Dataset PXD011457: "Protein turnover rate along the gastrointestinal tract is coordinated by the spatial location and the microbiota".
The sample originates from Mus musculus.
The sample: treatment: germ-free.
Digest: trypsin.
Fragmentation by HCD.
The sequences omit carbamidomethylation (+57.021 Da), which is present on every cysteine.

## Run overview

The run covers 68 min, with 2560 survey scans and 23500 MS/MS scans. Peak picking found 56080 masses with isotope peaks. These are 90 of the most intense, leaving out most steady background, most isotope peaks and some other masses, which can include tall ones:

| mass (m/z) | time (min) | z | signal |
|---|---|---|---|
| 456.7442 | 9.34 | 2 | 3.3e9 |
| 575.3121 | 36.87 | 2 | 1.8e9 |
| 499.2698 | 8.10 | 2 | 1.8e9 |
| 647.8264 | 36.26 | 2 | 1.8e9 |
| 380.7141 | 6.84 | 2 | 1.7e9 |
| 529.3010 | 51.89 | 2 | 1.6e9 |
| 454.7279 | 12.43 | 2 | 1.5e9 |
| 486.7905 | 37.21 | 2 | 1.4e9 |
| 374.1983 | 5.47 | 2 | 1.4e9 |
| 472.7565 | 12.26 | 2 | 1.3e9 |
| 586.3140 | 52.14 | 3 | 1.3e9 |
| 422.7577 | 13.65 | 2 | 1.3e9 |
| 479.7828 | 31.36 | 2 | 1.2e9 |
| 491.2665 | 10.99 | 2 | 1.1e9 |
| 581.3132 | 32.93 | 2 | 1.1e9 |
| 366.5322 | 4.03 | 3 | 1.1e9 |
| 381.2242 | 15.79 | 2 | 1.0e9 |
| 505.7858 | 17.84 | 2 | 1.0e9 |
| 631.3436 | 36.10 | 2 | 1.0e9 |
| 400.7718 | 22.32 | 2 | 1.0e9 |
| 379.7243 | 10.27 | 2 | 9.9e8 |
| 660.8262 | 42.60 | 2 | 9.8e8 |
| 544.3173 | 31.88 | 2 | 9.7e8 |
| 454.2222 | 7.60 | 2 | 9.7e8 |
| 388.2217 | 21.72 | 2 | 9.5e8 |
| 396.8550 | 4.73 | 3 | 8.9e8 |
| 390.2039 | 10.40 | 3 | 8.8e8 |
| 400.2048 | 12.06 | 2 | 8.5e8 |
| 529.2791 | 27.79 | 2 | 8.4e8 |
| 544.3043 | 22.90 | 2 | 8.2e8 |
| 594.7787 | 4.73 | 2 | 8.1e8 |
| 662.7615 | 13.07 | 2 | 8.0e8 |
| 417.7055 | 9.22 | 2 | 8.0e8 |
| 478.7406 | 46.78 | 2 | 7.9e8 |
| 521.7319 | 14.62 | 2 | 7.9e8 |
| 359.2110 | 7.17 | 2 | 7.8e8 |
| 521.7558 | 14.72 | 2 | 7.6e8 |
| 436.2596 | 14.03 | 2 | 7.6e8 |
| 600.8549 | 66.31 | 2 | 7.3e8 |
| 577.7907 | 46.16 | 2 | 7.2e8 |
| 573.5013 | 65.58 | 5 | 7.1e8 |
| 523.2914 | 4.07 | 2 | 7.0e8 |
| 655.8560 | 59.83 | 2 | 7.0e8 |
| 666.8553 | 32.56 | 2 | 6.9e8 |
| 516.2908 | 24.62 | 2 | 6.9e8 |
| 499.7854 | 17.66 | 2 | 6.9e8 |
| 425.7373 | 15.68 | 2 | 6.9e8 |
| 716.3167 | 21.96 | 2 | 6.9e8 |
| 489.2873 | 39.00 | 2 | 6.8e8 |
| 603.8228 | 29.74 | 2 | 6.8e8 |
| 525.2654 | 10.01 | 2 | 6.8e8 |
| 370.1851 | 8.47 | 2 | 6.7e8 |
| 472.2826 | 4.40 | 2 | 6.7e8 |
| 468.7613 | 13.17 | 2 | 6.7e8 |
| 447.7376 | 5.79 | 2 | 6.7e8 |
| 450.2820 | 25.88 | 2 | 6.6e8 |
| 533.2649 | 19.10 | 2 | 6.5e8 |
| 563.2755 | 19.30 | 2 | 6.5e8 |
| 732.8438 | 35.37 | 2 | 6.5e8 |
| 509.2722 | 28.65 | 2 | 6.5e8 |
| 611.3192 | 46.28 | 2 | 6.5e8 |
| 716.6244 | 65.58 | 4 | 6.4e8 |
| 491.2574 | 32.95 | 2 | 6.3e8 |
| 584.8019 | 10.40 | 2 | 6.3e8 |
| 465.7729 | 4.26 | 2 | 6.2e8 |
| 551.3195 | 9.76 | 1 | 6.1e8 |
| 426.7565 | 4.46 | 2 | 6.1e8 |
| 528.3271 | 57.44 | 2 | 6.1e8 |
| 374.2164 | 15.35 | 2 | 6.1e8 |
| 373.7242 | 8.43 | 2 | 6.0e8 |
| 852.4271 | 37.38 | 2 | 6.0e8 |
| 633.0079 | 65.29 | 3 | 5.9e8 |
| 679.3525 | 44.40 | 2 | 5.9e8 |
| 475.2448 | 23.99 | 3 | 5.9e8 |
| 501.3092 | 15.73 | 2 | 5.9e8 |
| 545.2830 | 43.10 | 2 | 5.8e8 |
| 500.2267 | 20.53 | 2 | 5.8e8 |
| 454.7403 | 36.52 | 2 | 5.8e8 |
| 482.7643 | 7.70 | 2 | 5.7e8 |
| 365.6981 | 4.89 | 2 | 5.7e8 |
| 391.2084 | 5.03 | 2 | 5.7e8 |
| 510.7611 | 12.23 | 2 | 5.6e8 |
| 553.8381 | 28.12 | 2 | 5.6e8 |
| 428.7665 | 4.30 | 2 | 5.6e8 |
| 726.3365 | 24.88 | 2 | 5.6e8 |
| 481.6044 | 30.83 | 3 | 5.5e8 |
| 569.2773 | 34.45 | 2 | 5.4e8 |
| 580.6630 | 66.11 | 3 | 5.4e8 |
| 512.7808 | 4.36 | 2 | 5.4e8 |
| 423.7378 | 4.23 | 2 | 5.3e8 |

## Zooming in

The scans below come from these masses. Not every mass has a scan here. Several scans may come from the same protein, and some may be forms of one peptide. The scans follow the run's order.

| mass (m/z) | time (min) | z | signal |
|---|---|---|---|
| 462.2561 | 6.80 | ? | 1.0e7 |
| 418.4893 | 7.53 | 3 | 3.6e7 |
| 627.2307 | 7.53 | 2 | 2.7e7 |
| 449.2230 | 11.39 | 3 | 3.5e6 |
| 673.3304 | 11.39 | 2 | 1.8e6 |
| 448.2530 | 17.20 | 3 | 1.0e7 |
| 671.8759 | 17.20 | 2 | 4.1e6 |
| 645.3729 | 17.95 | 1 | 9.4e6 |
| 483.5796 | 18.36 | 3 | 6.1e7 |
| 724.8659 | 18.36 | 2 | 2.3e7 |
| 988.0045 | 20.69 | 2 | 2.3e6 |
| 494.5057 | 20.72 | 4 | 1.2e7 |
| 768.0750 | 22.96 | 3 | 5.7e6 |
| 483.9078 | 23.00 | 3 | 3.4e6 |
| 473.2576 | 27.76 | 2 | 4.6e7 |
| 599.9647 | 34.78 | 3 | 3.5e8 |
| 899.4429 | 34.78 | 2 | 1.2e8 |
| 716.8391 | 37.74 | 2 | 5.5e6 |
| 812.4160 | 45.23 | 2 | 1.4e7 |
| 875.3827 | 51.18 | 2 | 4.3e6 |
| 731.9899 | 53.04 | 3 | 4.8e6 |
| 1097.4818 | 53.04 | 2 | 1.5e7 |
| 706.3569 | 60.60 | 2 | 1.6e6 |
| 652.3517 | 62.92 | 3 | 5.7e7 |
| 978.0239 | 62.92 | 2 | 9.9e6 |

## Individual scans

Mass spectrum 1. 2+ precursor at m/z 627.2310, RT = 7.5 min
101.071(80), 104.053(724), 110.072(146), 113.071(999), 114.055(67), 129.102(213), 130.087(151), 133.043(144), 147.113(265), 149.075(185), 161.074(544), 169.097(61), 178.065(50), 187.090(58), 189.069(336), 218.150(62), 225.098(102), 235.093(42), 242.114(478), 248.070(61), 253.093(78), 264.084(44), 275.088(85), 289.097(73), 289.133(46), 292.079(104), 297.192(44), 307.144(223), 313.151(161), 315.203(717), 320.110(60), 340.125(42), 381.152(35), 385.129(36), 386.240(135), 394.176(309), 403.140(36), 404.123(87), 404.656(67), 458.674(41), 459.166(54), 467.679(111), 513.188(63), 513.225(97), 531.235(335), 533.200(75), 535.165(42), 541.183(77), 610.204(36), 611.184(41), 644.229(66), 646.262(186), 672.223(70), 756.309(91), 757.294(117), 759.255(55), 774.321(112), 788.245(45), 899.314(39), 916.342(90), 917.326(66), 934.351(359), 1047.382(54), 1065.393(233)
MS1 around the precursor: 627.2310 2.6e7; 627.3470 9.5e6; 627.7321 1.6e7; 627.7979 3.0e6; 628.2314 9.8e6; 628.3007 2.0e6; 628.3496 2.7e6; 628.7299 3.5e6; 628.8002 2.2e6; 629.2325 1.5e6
Labelled peaks:
147.113,y1
307.144,y2
394.176,y3
531.235,y4
646.262,y5
774.321,y6
934.351,y7
467.679,y7^2
1065.393,y8
533.200,y8^2
189.069,b2
320.110,b3
129.102,y1-H2O
130.087,y1-NH3
289.133,y2-H2O
513.225,y4-H2O
756.309,y6-H2O
757.294,y6-NH3
916.342,y7-H2O
917.326,y7-NH3
458.674,y7-H2O^2
459.166,y7-NH3^2
1047.382,y8-H2O
161.074,a2
225.098,int HS
248.070,int SC
253.093,int DH
264.084,int MC-CO
289.097,int CQ
292.079,int MC
340.125,int DHS
381.152,int QDH
385.129,int HSC
404.123,int CQD
535.165,int MCQD
541.183,int CQDH
101.071,immonium Q
104.053,immonium M
110.072,immonium H
133.043,immonium C(cam)
Peptide: GMMCQDHSCK
P(correct): 99%
Alternatives: none in contention

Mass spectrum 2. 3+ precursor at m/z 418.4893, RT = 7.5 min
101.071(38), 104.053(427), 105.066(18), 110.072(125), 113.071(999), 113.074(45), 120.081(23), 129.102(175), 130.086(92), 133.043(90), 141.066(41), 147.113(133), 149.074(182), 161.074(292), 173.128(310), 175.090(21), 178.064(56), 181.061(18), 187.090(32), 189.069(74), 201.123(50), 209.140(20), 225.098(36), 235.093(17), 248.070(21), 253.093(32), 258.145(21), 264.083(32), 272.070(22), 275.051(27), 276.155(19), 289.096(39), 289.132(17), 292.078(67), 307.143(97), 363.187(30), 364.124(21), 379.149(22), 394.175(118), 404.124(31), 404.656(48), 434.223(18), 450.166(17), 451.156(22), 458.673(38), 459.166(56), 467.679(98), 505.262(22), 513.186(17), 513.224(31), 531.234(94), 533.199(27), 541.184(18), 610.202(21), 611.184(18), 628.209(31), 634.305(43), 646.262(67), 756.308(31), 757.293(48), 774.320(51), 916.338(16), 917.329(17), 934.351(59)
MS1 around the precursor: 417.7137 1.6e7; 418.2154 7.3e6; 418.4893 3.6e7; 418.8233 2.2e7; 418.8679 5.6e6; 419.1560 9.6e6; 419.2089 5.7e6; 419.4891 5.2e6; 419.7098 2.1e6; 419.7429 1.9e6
The same neutral mass as scan 1, at another charge and at about the same time. The peaks in common include scan 1's y2, y3, y4, y5, y6, y7, y7^2 and y8^2.
Labelled peaks:
147.113,y1
307.143,y2
394.175,y3
531.234,y4
646.262,y5
774.320,y6
934.351,y7
467.679,y7^2
533.199,y8^2
189.069,b2
129.102,y1-H2O
130.086,y1-NH3
289.132,y2-H2O
513.224,y4-H2O
756.308,y6-H2O
757.293,y6-NH3
379.149,y6-NH3^2
916.338,y7-H2O
917.329,y7-NH3
458.673,y7-H2O^2
459.166,y7-NH3^2
161.074,a2
225.098,int HS
248.070,int SC
253.093,int DH
264.083,int MC-CO
289.096,int CQ
292.078,int MC
404.124,int CQD
541.184,int CQDH
101.071,immonium Q
104.053,immonium M
110.072,immonium H
133.043,immonium C(cam)
Peptide: GMMCQDHSCK
P(correct): 99%
Alternatives: none in contention

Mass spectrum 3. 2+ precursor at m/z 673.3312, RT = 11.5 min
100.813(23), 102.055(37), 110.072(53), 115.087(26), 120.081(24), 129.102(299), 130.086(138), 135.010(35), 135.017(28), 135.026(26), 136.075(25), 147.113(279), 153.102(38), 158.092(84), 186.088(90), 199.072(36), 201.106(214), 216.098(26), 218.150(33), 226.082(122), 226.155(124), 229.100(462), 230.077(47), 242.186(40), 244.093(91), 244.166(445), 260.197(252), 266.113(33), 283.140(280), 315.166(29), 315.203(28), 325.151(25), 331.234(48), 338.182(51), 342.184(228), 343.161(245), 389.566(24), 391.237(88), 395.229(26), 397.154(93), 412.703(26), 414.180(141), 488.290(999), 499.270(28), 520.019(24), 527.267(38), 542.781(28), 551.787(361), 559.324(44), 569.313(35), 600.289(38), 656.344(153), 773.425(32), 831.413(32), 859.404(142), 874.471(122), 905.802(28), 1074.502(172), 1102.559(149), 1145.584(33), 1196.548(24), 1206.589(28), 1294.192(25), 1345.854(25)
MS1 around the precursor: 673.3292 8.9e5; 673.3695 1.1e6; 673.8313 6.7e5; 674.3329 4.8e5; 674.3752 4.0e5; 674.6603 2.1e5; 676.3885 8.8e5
Labelled peaks:
147.113,y1
244.166,y2
315.203,y3
773.425,y7
874.471,y8
1102.559,y10
551.787,y10^2
244.093,b2
129.102,y1-H2O
130.086,y1-NH3
226.155,y2-H2O
542.781,y10-H2O^2
600.289,y11-NH3^2
226.082,b2-H2O
102.055,a1
216.098,a2
Peptide: ENPMTNRSTAPK
P(correct): 99%
Alternatives: none in contention

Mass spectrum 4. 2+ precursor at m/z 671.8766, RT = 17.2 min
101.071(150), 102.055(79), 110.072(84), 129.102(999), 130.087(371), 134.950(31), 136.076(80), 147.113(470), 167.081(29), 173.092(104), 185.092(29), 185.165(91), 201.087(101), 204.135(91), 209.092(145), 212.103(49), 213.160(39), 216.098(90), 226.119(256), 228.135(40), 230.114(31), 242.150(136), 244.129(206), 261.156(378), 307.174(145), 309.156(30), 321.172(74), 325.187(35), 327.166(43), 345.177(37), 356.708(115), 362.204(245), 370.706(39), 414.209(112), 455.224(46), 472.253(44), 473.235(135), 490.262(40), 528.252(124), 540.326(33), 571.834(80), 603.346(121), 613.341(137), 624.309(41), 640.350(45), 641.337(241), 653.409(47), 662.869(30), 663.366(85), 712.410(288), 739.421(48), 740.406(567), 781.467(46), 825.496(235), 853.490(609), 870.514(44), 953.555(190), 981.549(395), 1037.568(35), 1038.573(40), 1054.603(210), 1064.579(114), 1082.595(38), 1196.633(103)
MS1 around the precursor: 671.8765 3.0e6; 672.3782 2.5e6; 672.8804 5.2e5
Labelled peaks:
147.113,y1
261.156,y2
362.204,y3
490.262,y4
603.346,y5
571.834,y10^2
201.087,b2
414.209,b4
528.252,b5
641.337,b6
321.172,b6^2
740.406,b7
370.706,b7^2
853.490,b8
981.549,b9
1082.595,b10
1196.633,b11
129.102,y1-H2O
130.087,y1-NH3
244.129,y2-NH3
345.177,y3-NH3
472.253,y4-H2O
473.235,y4-NH3
624.309,b6-NH3
1064.579,b10-H2O
173.092,a2
230.114,a3
613.341,a6
712.410,a7
825.496,a8
953.555,a9
1054.603,a10
662.869,p-H2O^2
663.366,p-NH3^2
185.165,int IV-CO
213.160,int IV
216.098,int TN
228.135,int NI
242.150,int LQ
101.071,immonium Q
102.055,immonium E
Peptide: AEGRNIVLQTNK
P(correct): 99%
Alternatives: none in contention

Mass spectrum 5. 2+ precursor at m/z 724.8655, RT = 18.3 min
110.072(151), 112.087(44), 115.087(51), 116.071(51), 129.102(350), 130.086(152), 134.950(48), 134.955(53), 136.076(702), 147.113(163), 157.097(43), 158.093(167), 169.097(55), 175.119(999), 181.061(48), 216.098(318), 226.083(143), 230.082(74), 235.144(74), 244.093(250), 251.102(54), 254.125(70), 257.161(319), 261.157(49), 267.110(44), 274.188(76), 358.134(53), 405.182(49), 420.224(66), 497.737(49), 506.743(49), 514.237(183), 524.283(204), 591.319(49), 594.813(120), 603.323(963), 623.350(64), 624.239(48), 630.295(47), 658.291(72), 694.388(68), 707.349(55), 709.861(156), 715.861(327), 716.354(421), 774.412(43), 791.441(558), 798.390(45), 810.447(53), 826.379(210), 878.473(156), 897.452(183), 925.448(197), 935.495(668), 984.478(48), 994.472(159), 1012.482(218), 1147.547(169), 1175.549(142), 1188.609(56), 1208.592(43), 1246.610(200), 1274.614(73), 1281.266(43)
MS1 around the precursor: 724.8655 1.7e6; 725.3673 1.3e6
Labelled peaks:
175.119,y1
274.188,y2
524.283,y4
623.350,y5
694.388,y6
791.441,y7
878.473,y8
935.495,y9
603.323,y11^2
244.093,b2
358.134,b3
514.237,b4
658.291,b6
826.379,b8
925.448,b9
1012.482,b10
506.743,b10^2
1175.549,b11
1274.614,b12
158.093,y1-NH3
257.161,y2-NH3
420.224,y3-NH3
774.412,y7-NH3
1188.609,y11-NH3
594.813,y11-NH3^2
226.083,b2-H2O
405.182,b8-NH3^2
994.472,b10-H2O
497.737,b10-H2O^2
216.098,a2
630.295,a6
798.390,a8
897.452,a9
1147.547,a11
1246.610,a12
715.861,p-H2O^2
716.354,p-NH3^2
169.097,int PA
251.102,int SY
112.087,immonium R-NH3
136.076,immonium Y
Peptide: NENRGSPAVSYVR
P(correct): 99%
Alternatives: none in contention

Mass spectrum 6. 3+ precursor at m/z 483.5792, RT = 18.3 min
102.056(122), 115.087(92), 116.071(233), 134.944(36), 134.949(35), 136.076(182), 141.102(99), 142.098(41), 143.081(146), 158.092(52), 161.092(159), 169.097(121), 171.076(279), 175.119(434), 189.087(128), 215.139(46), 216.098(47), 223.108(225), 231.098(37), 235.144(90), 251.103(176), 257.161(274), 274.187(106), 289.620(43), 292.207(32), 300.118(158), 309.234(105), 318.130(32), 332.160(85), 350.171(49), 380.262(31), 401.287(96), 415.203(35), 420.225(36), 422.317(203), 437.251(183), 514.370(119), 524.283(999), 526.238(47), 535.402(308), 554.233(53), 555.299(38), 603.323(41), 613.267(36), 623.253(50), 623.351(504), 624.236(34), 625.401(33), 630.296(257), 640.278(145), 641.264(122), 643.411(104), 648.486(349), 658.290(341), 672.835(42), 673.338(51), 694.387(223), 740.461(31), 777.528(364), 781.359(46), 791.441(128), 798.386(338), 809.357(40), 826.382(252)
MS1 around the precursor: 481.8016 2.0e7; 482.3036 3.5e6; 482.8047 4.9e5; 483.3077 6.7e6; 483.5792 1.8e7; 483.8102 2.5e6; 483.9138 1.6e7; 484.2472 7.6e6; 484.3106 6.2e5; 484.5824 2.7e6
Same neutral mass as scan 5, at another charge and at about the same time. Recurring here: that scan's b8, y1, y2, y4, y5, y6, y7 and y11^2.
Labelled peaks:
175.119,y1
274.187,y2
437.251,y3
524.283,y4
623.351,y5
694.387,y6
791.441,y7
603.323,y11^2
658.290,b6
826.382,b8
158.092,y1-NH3
257.161,y2-NH3
420.225,y3-NH3
554.233,b5-NH3
640.278,b6-H2O
641.264,b6-NH3
809.357,b8-NH3
216.098,a2
630.296,a6
798.386,a8
141.102,int PA-CO
169.097,int PA
223.108,int SY-CO
251.103,int SY
332.160,int VSY-H2O
350.171,int VSY
415.203,int NRGS
102.056,immonium E
136.076,immonium Y
Peptide: NENRGSPAVSYVR
P(correct): 99%
Alternatives: none in contention

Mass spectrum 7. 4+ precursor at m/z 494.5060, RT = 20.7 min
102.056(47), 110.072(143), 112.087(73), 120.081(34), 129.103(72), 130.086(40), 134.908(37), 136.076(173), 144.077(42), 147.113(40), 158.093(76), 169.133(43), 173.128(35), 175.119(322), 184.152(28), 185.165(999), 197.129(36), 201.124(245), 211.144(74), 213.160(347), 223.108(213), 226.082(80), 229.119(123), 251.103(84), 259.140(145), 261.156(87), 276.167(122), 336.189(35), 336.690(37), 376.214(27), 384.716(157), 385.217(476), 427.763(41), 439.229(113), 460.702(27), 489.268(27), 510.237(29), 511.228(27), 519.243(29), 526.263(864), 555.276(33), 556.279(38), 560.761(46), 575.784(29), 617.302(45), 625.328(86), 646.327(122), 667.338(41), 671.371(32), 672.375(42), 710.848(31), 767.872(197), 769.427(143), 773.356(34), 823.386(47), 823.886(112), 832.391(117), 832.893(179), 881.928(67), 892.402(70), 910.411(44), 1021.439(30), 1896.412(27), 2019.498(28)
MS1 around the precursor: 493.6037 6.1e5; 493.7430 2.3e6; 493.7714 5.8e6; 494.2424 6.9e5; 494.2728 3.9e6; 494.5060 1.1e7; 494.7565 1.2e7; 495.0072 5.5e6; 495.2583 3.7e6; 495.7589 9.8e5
Labelled peaks:
175.119,y1
276.167,y2
439.229,y3
526.263,y4
625.328,y5
646.327,y11^2
710.848,y12^2
767.872,y13^2
832.391,y14^2
881.928,y15^2
213.160,b2
489.268,b8^2
158.093,y1-NH3
259.140,y2-NH3
823.386,y14-H2O^2
823.886,y14-NH3^2
667.338,b6-NH3
185.165,a2
173.128,int TV-CO
201.124,int TV
223.108,int SY-CO
229.119,int VE
251.103,int SY
102.056,immonium E
110.072,immonium H
112.087,immonium R-NH3
136.076,immonium Y
832.893,y14^2 isotope
Peptide: VLVENEHRGSQTVSYTR
P(correct): 99%
Alternatives: none in contention

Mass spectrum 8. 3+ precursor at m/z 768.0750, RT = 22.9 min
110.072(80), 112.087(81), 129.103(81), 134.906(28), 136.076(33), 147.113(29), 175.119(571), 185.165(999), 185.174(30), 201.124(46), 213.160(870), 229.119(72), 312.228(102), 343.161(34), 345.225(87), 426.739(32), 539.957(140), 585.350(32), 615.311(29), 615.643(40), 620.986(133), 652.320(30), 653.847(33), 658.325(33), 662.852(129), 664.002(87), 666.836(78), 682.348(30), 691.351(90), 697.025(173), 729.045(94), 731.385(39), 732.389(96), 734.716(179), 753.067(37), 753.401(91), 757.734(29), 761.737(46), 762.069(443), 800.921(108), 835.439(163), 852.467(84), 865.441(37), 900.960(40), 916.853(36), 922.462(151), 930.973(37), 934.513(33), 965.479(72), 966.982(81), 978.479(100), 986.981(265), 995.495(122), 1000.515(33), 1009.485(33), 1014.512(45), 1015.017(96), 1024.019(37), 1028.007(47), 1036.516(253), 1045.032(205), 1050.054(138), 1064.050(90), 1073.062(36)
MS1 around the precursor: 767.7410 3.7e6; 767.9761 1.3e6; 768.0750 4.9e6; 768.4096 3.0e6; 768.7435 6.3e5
Labelled peaks:
175.119,y1
345.225,y3
852.467,y7
426.739,y7^2
662.852,y12^2
930.973,y16^2
995.495,y17^2
664.002,y17^3
1045.032,y18^2
697.025,y18^3
734.716,y19^3
213.160,b2
312.228,b3
1014.512,b18^2
1064.050,b19^2
585.350,y5-NH3
835.439,y7-NH3
934.513,y8-NH3
653.847,y12-H2O^2
732.389,y13-NH3^2
800.921,y14-NH3^2
865.441,y15-NH3^2
922.462,y16-NH3^2
986.981,y17-NH3^2
1036.516,y18-NH3^2
666.836,b12-H2O^2
185.165,a2
761.737,p-H2O^3
762.069,p-NH3^3
201.124,int TV
229.119,int VE
343.161,int VEN
110.072,immonium H
112.087,immonium R-NH3
136.076,immonium Y
1015.017,b18^2 isotope
Peptide: VLVENEHRGSQTVSYTRAVR as its M+1 isotope
P(correct): 90%
Alternatives: none in contention

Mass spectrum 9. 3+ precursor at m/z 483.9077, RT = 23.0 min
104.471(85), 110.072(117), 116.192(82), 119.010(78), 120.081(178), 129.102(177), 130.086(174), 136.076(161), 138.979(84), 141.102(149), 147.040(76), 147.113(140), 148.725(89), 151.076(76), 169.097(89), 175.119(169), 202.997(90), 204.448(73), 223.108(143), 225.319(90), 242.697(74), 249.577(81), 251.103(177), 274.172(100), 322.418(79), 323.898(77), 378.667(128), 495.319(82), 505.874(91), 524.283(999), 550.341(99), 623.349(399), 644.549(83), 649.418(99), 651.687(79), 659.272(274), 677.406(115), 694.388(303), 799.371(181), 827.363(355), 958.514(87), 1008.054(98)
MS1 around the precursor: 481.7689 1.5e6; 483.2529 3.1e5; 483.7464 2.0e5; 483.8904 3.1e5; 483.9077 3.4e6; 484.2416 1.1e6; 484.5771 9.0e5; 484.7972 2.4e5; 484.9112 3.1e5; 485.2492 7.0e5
Against scan 5, the neutral mass is about 0.98 Da heavier. The peaks in common include that scan's y1, y4, y5 and y6. Shifted by that mass: scan 5's b6 to 659.272, b8 to 827.363.
Labelled peaks:
175.119,y1
524.283,y4
623.349,y5
694.388,y6
659.272,b6
378.667,b7^2
827.363,b8
799.371,a8
141.102,int PA-CO
169.097,int PA
223.108,int SY-CO
251.103,int SY
136.076,immonium Y
Peptide: N[Deamidated]ENRGSPAVSYVR
P(correct): 70%
Alternatives: NEN[Deamidated]RGSPAVSYVR (15%)
Localization is not certain.

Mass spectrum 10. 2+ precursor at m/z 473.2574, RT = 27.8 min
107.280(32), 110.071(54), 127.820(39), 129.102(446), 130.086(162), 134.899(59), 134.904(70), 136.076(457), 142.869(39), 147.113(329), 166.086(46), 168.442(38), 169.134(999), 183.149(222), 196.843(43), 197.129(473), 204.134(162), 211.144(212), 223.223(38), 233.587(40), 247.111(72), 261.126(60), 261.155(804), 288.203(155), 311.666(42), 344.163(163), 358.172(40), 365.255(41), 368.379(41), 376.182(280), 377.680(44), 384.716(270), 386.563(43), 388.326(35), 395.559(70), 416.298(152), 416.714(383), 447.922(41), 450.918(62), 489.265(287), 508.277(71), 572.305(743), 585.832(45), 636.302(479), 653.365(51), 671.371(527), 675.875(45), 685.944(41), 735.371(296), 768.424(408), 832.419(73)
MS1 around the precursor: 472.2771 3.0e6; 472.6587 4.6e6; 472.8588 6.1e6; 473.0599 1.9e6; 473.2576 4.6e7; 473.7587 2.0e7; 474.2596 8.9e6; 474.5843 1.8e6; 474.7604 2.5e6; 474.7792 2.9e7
Labelled peaks:
147.113,y1
204.134,y2
261.155,y3
376.182,y4
489.265,y5
636.302,y6
735.371,y7
832.419,y8
416.714,y8^2
211.144,b2
129.102,y1-H2O
130.086,y1-NH3
358.172,y4-H2O
572.305,y6-CH4SO
671.371,y7-CH4SO
768.424,y8-CH4SO
384.716,y8-CH4SO^2
183.149,a2
344.163,int PVM[Oxidation]
Peptide: LPVM[Oxidation]LDGGK
P(correct): 99%
Alternatives: none in contention

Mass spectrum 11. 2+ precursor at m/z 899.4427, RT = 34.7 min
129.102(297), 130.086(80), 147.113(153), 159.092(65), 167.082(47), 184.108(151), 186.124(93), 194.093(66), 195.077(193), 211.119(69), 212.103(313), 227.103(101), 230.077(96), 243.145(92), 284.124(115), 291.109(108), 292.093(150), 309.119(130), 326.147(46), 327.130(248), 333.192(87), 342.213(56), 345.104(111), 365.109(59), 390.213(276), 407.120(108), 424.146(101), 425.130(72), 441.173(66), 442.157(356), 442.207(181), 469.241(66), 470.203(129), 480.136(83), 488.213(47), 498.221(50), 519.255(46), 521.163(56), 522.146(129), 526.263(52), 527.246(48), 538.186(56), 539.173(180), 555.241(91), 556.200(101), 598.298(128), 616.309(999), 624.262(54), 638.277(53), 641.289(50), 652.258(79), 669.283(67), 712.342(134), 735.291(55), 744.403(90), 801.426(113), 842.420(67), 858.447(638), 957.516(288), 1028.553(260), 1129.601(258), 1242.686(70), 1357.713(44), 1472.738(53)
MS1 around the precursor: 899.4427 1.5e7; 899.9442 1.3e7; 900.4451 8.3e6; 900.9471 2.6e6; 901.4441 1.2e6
Labelled peaks:
147.113,y1
333.192,y2
390.213,y3
519.255,y4
616.309,y5
744.403,y6
801.426,y7
858.447,y8
957.516,y9
1028.553,y10
1129.601,y11
1242.686,y12
1357.713,y13
1472.738,y14
842.420,y16^2
212.103,b2
326.147,b3
441.173,b4
556.200,b5
669.283,b6
129.102,y1-H2O
130.086,y1-NH3
598.298,y5-H2O
194.093,b2-H2O
195.077,b2-NH3
309.119,b3-NH3
424.146,b4-NH3
538.186,b5-H2O
539.173,b5-NH3
652.258,b6-NH3
184.108,a2
641.289,a6
186.124,int GK
227.103,int PE
230.077,int ND
243.145,int GGK
284.124,int PEG
327.130,int PND
342.213,int VGGK
345.104,int NDD
442.157,int PNDD
470.203,int PEGW
555.241,int PNDDL
159.092,immonium W
Peptide: NPNDDLTAVGGKPEGWK
P(correct): 99%
Alternatives: none in contention

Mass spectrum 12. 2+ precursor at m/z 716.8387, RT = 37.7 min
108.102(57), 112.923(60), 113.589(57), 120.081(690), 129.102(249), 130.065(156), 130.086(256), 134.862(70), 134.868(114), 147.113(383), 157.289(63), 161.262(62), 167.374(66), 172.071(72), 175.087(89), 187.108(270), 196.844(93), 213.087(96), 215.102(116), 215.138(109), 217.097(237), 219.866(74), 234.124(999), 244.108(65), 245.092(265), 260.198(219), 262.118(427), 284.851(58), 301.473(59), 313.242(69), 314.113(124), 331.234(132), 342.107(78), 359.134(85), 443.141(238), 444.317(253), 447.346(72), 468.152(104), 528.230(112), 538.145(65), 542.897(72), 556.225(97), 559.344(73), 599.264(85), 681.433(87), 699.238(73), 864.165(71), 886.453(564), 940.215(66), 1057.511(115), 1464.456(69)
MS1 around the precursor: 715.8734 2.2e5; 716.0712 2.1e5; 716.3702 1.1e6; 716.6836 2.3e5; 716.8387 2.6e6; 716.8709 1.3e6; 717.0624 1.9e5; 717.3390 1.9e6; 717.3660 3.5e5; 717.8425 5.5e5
Labelled peaks:
147.113,y1
260.198,y2
331.234,y3
444.317,y4
559.344,y5
886.453,y8
1057.511,y10
262.118,b2
129.102,y1-H2O
130.086,y1-NH3
244.108,b2-H2O
245.092,b2-NH3
359.134,b3-NH3
234.124,a2
172.071,int NG
213.087,int PD
443.141,int PDDD
556.225,int PDDDL
120.081,immonium F
Peptide: NFNGNPDDDLALK
P(correct): 99%
Alternatives: none in contention

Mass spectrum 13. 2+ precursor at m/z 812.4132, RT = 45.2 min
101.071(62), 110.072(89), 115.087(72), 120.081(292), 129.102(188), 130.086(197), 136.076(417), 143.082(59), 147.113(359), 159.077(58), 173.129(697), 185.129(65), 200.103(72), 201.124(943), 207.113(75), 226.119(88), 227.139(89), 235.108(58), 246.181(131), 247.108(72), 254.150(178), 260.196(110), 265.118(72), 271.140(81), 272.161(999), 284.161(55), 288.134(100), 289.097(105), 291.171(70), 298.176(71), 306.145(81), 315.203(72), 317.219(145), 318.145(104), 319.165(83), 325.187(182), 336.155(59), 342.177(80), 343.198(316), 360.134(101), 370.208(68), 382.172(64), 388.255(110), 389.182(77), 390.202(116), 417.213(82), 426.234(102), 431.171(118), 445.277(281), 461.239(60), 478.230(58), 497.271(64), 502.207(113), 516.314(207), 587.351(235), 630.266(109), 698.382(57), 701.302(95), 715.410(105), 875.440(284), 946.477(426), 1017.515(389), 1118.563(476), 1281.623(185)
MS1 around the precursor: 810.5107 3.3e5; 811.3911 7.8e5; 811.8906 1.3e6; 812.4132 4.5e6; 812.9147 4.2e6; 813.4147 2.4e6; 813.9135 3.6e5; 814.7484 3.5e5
Labelled peaks:
147.113,y1
246.181,y2
317.219,y3
388.255,y4
445.277,y5
516.314,y6
587.351,y7
715.410,y8
875.440,y9
946.477,y10
1017.515,y11
1118.563,y12
1281.623,y13
201.124,b2
272.161,b3
343.198,b4
129.102,y1-H2O
130.086,y1-NH3
698.382,y8-NH3
254.150,b3-H2O
325.187,b4-H2O
173.129,a2
315.203,a4
115.087,int AA-CO
143.082,int AA
185.129,int LA
200.103,int QA
207.113,int AY-CO
235.108,int AY
247.108,int YT-H2O
265.118,int YT
271.140,int QAA
289.097,int CQ
306.145,int AAY
318.145,int AYT-H2O
336.155,int AYT
360.134,int ACQ
431.171,int AACQ
101.071,immonium Q
136.076,immonium Y
Peptide: SLAAYTAACQAAGAAVK
P(correct): 99%
Alternatives: none in contention

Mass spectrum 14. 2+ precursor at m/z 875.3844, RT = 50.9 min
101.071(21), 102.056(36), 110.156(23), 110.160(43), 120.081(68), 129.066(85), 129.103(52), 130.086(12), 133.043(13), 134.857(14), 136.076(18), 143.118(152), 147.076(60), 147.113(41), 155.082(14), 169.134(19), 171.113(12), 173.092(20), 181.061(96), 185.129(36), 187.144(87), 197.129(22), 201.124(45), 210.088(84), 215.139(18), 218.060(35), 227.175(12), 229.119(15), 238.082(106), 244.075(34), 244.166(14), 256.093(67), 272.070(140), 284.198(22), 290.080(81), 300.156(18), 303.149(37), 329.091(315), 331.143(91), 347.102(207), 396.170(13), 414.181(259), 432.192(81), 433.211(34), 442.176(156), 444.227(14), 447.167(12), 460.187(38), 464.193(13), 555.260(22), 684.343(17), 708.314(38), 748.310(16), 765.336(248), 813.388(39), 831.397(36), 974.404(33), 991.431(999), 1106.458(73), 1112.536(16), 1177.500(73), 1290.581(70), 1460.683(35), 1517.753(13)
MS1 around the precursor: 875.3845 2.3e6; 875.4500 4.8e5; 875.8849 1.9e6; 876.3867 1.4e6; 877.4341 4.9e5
Labelled peaks:
464.193,y3
708.314,y5
765.336,y6
991.431,y8
1106.458,y9
1177.500,y10
1290.581,y11
1460.683,y13
290.080,b2
347.102,b3
460.187,b4
447.167,y3-NH3
748.310,y6-NH3
974.404,y8-NH3
272.070,b2-H2O
329.091,b3-H2O
442.176,b4-H2O
555.260,b5-H2O
102.056,a1
432.192,a4
143.118,int GI-CO
155.082,int GP
171.113,int GI
185.129,int LA
218.060,int CG
227.175,int IL
284.198,int GIL
300.156,int LAD
331.143,int CGI
444.227,int CGIL
684.343,int PEGPFR
120.081,immonium F
133.043,immonium C(cam)
Peptide: ECGILADPEGPFREC
P(correct): 99%
Alternatives: none in contention

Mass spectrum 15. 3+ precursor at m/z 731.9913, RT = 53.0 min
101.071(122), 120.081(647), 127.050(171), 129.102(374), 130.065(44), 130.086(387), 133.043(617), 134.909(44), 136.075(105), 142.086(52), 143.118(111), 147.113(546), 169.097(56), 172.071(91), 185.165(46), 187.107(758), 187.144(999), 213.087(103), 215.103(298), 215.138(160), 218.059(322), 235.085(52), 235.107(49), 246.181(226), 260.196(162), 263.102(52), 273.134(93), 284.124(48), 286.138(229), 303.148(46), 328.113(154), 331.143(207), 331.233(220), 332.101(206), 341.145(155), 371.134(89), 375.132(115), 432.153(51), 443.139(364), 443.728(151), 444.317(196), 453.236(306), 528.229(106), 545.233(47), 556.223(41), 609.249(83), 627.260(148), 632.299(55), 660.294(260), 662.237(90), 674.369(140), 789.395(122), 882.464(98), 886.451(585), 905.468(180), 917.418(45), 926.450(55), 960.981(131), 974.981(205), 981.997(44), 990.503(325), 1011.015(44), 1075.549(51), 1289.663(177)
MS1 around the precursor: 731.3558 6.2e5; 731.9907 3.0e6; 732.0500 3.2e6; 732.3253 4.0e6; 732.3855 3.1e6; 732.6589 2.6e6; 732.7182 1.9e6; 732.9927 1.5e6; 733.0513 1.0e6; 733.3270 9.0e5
Against scan 12, the neutral mass is about 761.29 Da heavier. Shared peaks include scan 12's y1, y2, y3, y4 and y8.
Labelled peaks:
147.113,y1
260.196,y2
331.233,y3
444.317,y4
674.369,y6
789.395,y7
886.451,y8
443.728,y8^2
215.103,b2
375.132,b3
432.153,b4
545.233,b5
129.102,y1-H2O
130.086,y1-NH3
187.107,a2
328.113,int PDD
331.143,int CGL
332.101,int CGN
443.139,int PDDD
556.223,int PDDDL
627.260,int PDDDLA
120.081,immonium F
133.043,immonium C(cam)
Peptide: DVCGLCGNFNGNPDDDLALK
P(correct): 99%
Alternatives: none in contention

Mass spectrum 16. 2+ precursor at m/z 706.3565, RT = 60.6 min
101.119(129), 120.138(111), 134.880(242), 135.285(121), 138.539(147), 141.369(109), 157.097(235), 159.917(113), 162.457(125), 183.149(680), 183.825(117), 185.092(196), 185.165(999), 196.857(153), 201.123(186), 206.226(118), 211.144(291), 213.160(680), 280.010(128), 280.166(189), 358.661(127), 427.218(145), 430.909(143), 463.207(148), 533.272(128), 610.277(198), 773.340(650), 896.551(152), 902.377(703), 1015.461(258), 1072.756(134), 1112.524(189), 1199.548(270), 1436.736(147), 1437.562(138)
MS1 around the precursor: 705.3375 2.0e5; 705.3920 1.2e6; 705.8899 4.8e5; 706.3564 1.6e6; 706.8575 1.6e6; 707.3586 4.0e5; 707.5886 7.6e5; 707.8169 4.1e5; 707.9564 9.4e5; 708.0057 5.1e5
Labelled peaks:
463.207,y3
610.277,y4
773.340,y5
902.377,y6
1015.461,y7
1112.524,y8
1199.548,y9
213.160,b2
185.165,a2
157.097,int SP-CO
183.149,int PL-CO
185.092,int SP
201.123,int LS
211.144,int PL
427.218,int SPLE
Peptide: VLSPLEYFRQC
P(correct): 99%
Alternatives: none in contention

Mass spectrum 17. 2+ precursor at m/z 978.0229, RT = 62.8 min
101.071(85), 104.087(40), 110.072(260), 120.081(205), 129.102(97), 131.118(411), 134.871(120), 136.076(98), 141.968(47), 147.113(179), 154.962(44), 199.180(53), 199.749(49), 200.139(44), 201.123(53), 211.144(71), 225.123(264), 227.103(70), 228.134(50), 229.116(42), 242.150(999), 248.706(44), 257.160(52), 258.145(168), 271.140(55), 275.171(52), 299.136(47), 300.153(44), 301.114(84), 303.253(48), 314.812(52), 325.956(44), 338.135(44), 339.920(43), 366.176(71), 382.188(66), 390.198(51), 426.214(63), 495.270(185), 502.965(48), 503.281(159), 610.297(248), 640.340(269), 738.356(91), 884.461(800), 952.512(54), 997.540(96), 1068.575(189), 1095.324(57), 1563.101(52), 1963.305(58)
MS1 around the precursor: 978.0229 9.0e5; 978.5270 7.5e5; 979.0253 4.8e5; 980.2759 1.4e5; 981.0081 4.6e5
Labelled peaks:
147.113,y1
275.171,y2
390.198,y3
503.281,y4
640.340,y5
884.461,y7
997.540,y8
1068.575,y9
242.150,b2
129.102,y1-H2O
257.160,y2-H2O
258.145,y2-NH3
225.123,b2-NH3
200.139,int QV-CO
201.123,int LD-CO
211.144,int LP
228.134,int QV
229.116,int LD
271.140,int VNG
301.114,int NGE
366.176,int HLD
382.188,int PFH
495.270,int LPFH
610.297,int PFHLD
738.356,int PFHLDQ
101.071,immonium Q
110.072,immonium H
120.081,immonium F
Peptide: LQVNGEFVALPFHLDQK
P(correct): 99%
Alternatives: none in contention

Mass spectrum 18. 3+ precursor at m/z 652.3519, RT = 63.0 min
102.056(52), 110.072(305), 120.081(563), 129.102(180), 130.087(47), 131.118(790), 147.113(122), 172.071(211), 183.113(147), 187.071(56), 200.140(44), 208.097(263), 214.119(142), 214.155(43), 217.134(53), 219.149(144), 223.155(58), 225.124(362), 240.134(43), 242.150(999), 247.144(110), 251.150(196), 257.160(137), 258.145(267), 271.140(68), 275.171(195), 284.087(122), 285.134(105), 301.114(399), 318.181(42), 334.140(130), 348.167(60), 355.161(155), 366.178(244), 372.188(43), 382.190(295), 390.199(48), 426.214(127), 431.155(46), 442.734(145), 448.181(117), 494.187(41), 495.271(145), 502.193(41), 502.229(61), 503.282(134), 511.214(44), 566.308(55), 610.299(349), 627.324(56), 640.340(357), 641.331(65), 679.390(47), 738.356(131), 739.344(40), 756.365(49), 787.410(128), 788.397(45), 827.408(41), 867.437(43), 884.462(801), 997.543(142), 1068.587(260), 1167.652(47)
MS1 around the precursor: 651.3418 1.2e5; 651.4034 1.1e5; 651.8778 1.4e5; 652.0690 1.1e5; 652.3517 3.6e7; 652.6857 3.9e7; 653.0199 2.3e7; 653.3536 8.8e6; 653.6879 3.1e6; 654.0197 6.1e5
Same neutral mass as scan 17, at another charge and at about the same time. Shared peaks include that scan's y1, y2, y3, y4, y5, y7, y8 and y9.
Labelled peaks:
147.113,y1
275.171,y2
390.199,y3
503.282,y4
640.340,y5
787.410,y6
884.462,y7
442.734,y7^2
997.543,y8
1068.587,y9
1167.652,y10
242.150,b2
641.331,b6
788.397,b7
129.102,y1-H2O
130.087,y1-NH3
257.160,y2-H2O
258.145,y2-NH3
372.188,y3-H2O
867.437,y7-NH3
225.124,b2-NH3
214.155,a2
172.071,int NG
187.071,int GE
214.119,int VN
219.149,int FV-CO
223.155,int HL-CO
247.144,int FV
251.150,int HL
271.140,int VNG
285.134,int FH
301.114,int NGE
318.181,int FVA
334.140,int GEF
366.178,int HLD
382.190,int PFH
448.181,int NGEF
495.271,int LPFH
610.299,int PFHLD
738.356,int PFHLDQ
102.056,immonium E
110.072,immonium H
120.081,immonium F
Peptide: LQVNGEFVALPFHLDQK
P(correct): 99%
Alternatives: none in contention

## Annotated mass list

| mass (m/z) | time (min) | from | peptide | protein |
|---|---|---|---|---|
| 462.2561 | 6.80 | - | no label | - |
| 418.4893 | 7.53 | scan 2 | GMMCQDHSCK | Fcgbp |
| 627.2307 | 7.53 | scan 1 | GMMCQDHSCK | Fcgbp |
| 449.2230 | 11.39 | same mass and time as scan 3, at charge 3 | ENPMTNRSTAPK | Sult1c2 |
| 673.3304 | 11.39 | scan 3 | ENPMTNRSTAPK | Sult1c2 |
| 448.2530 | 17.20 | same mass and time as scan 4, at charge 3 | AEGRNIVLQTNK | Fcgbp |
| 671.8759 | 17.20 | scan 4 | AEGRNIVLQTNK | Fcgbp |
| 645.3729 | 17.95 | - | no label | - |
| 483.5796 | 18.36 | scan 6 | NENRGSPAVSYVR | Fcgbp |
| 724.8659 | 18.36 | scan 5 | NENRGSPAVSYVR | Fcgbp |
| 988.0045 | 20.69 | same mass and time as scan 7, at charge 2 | VLVENEHRGSQTVSYTR | Fcgbp |
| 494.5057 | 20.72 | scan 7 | VLVENEHRGSQTVSYTR | Fcgbp |
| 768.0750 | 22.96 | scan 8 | VLVENEHRGSQTVSYTRAVR as its M+1 isotope | Fcgbp |
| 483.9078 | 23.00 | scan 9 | N[Deamidated]ENRGSPAVSYVR (site uncertain) | Fcgbp |
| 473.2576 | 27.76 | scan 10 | LPVM[Oxidation]LDGGK | Fcgbp |
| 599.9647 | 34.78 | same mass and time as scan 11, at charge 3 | NPNDDLTAVGGKPEGWK | Fcgbp |
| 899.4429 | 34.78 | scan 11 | NPNDDLTAVGGKPEGWK | Fcgbp |
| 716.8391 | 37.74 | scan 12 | NFNGNPDDDLALK | Fcgbp |
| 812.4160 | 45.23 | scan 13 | SLAAYTAACQAAGAAVK | Fcgbp |
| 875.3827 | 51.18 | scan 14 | ECGILADPEGPFREC | Fcgbp |
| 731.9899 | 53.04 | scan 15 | DVCGLCGNFNGNPDDDLALK | Fcgbp |
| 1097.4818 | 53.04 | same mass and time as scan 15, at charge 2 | DVCGLCGNFNGNPDDDLALK | Fcgbp |
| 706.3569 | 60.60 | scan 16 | VLSPLEYFRQC | Fcgbp |
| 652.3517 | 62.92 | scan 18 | LQVNGEFVALPFHLDQK | Fcgbp |
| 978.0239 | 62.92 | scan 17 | LQVNGEFVALPFHLDQK | Fcgbp |

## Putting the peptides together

- Scans 1, 2, 4, 5, 6, 7, 8, 9, 10, 11, 12, 13, 14, 15, 16, 17 and 18: 13 peptides of Mucin-2 (Fcgbp, E9Q9C6). These scans cover residues 489-508, 582-601, 648-662, 922-930, 1196-1205, 1301-1313, 1731-1747, 1797-1813, 2125-2136, 2244-2254 and 2271-2287 of its 2583 residues.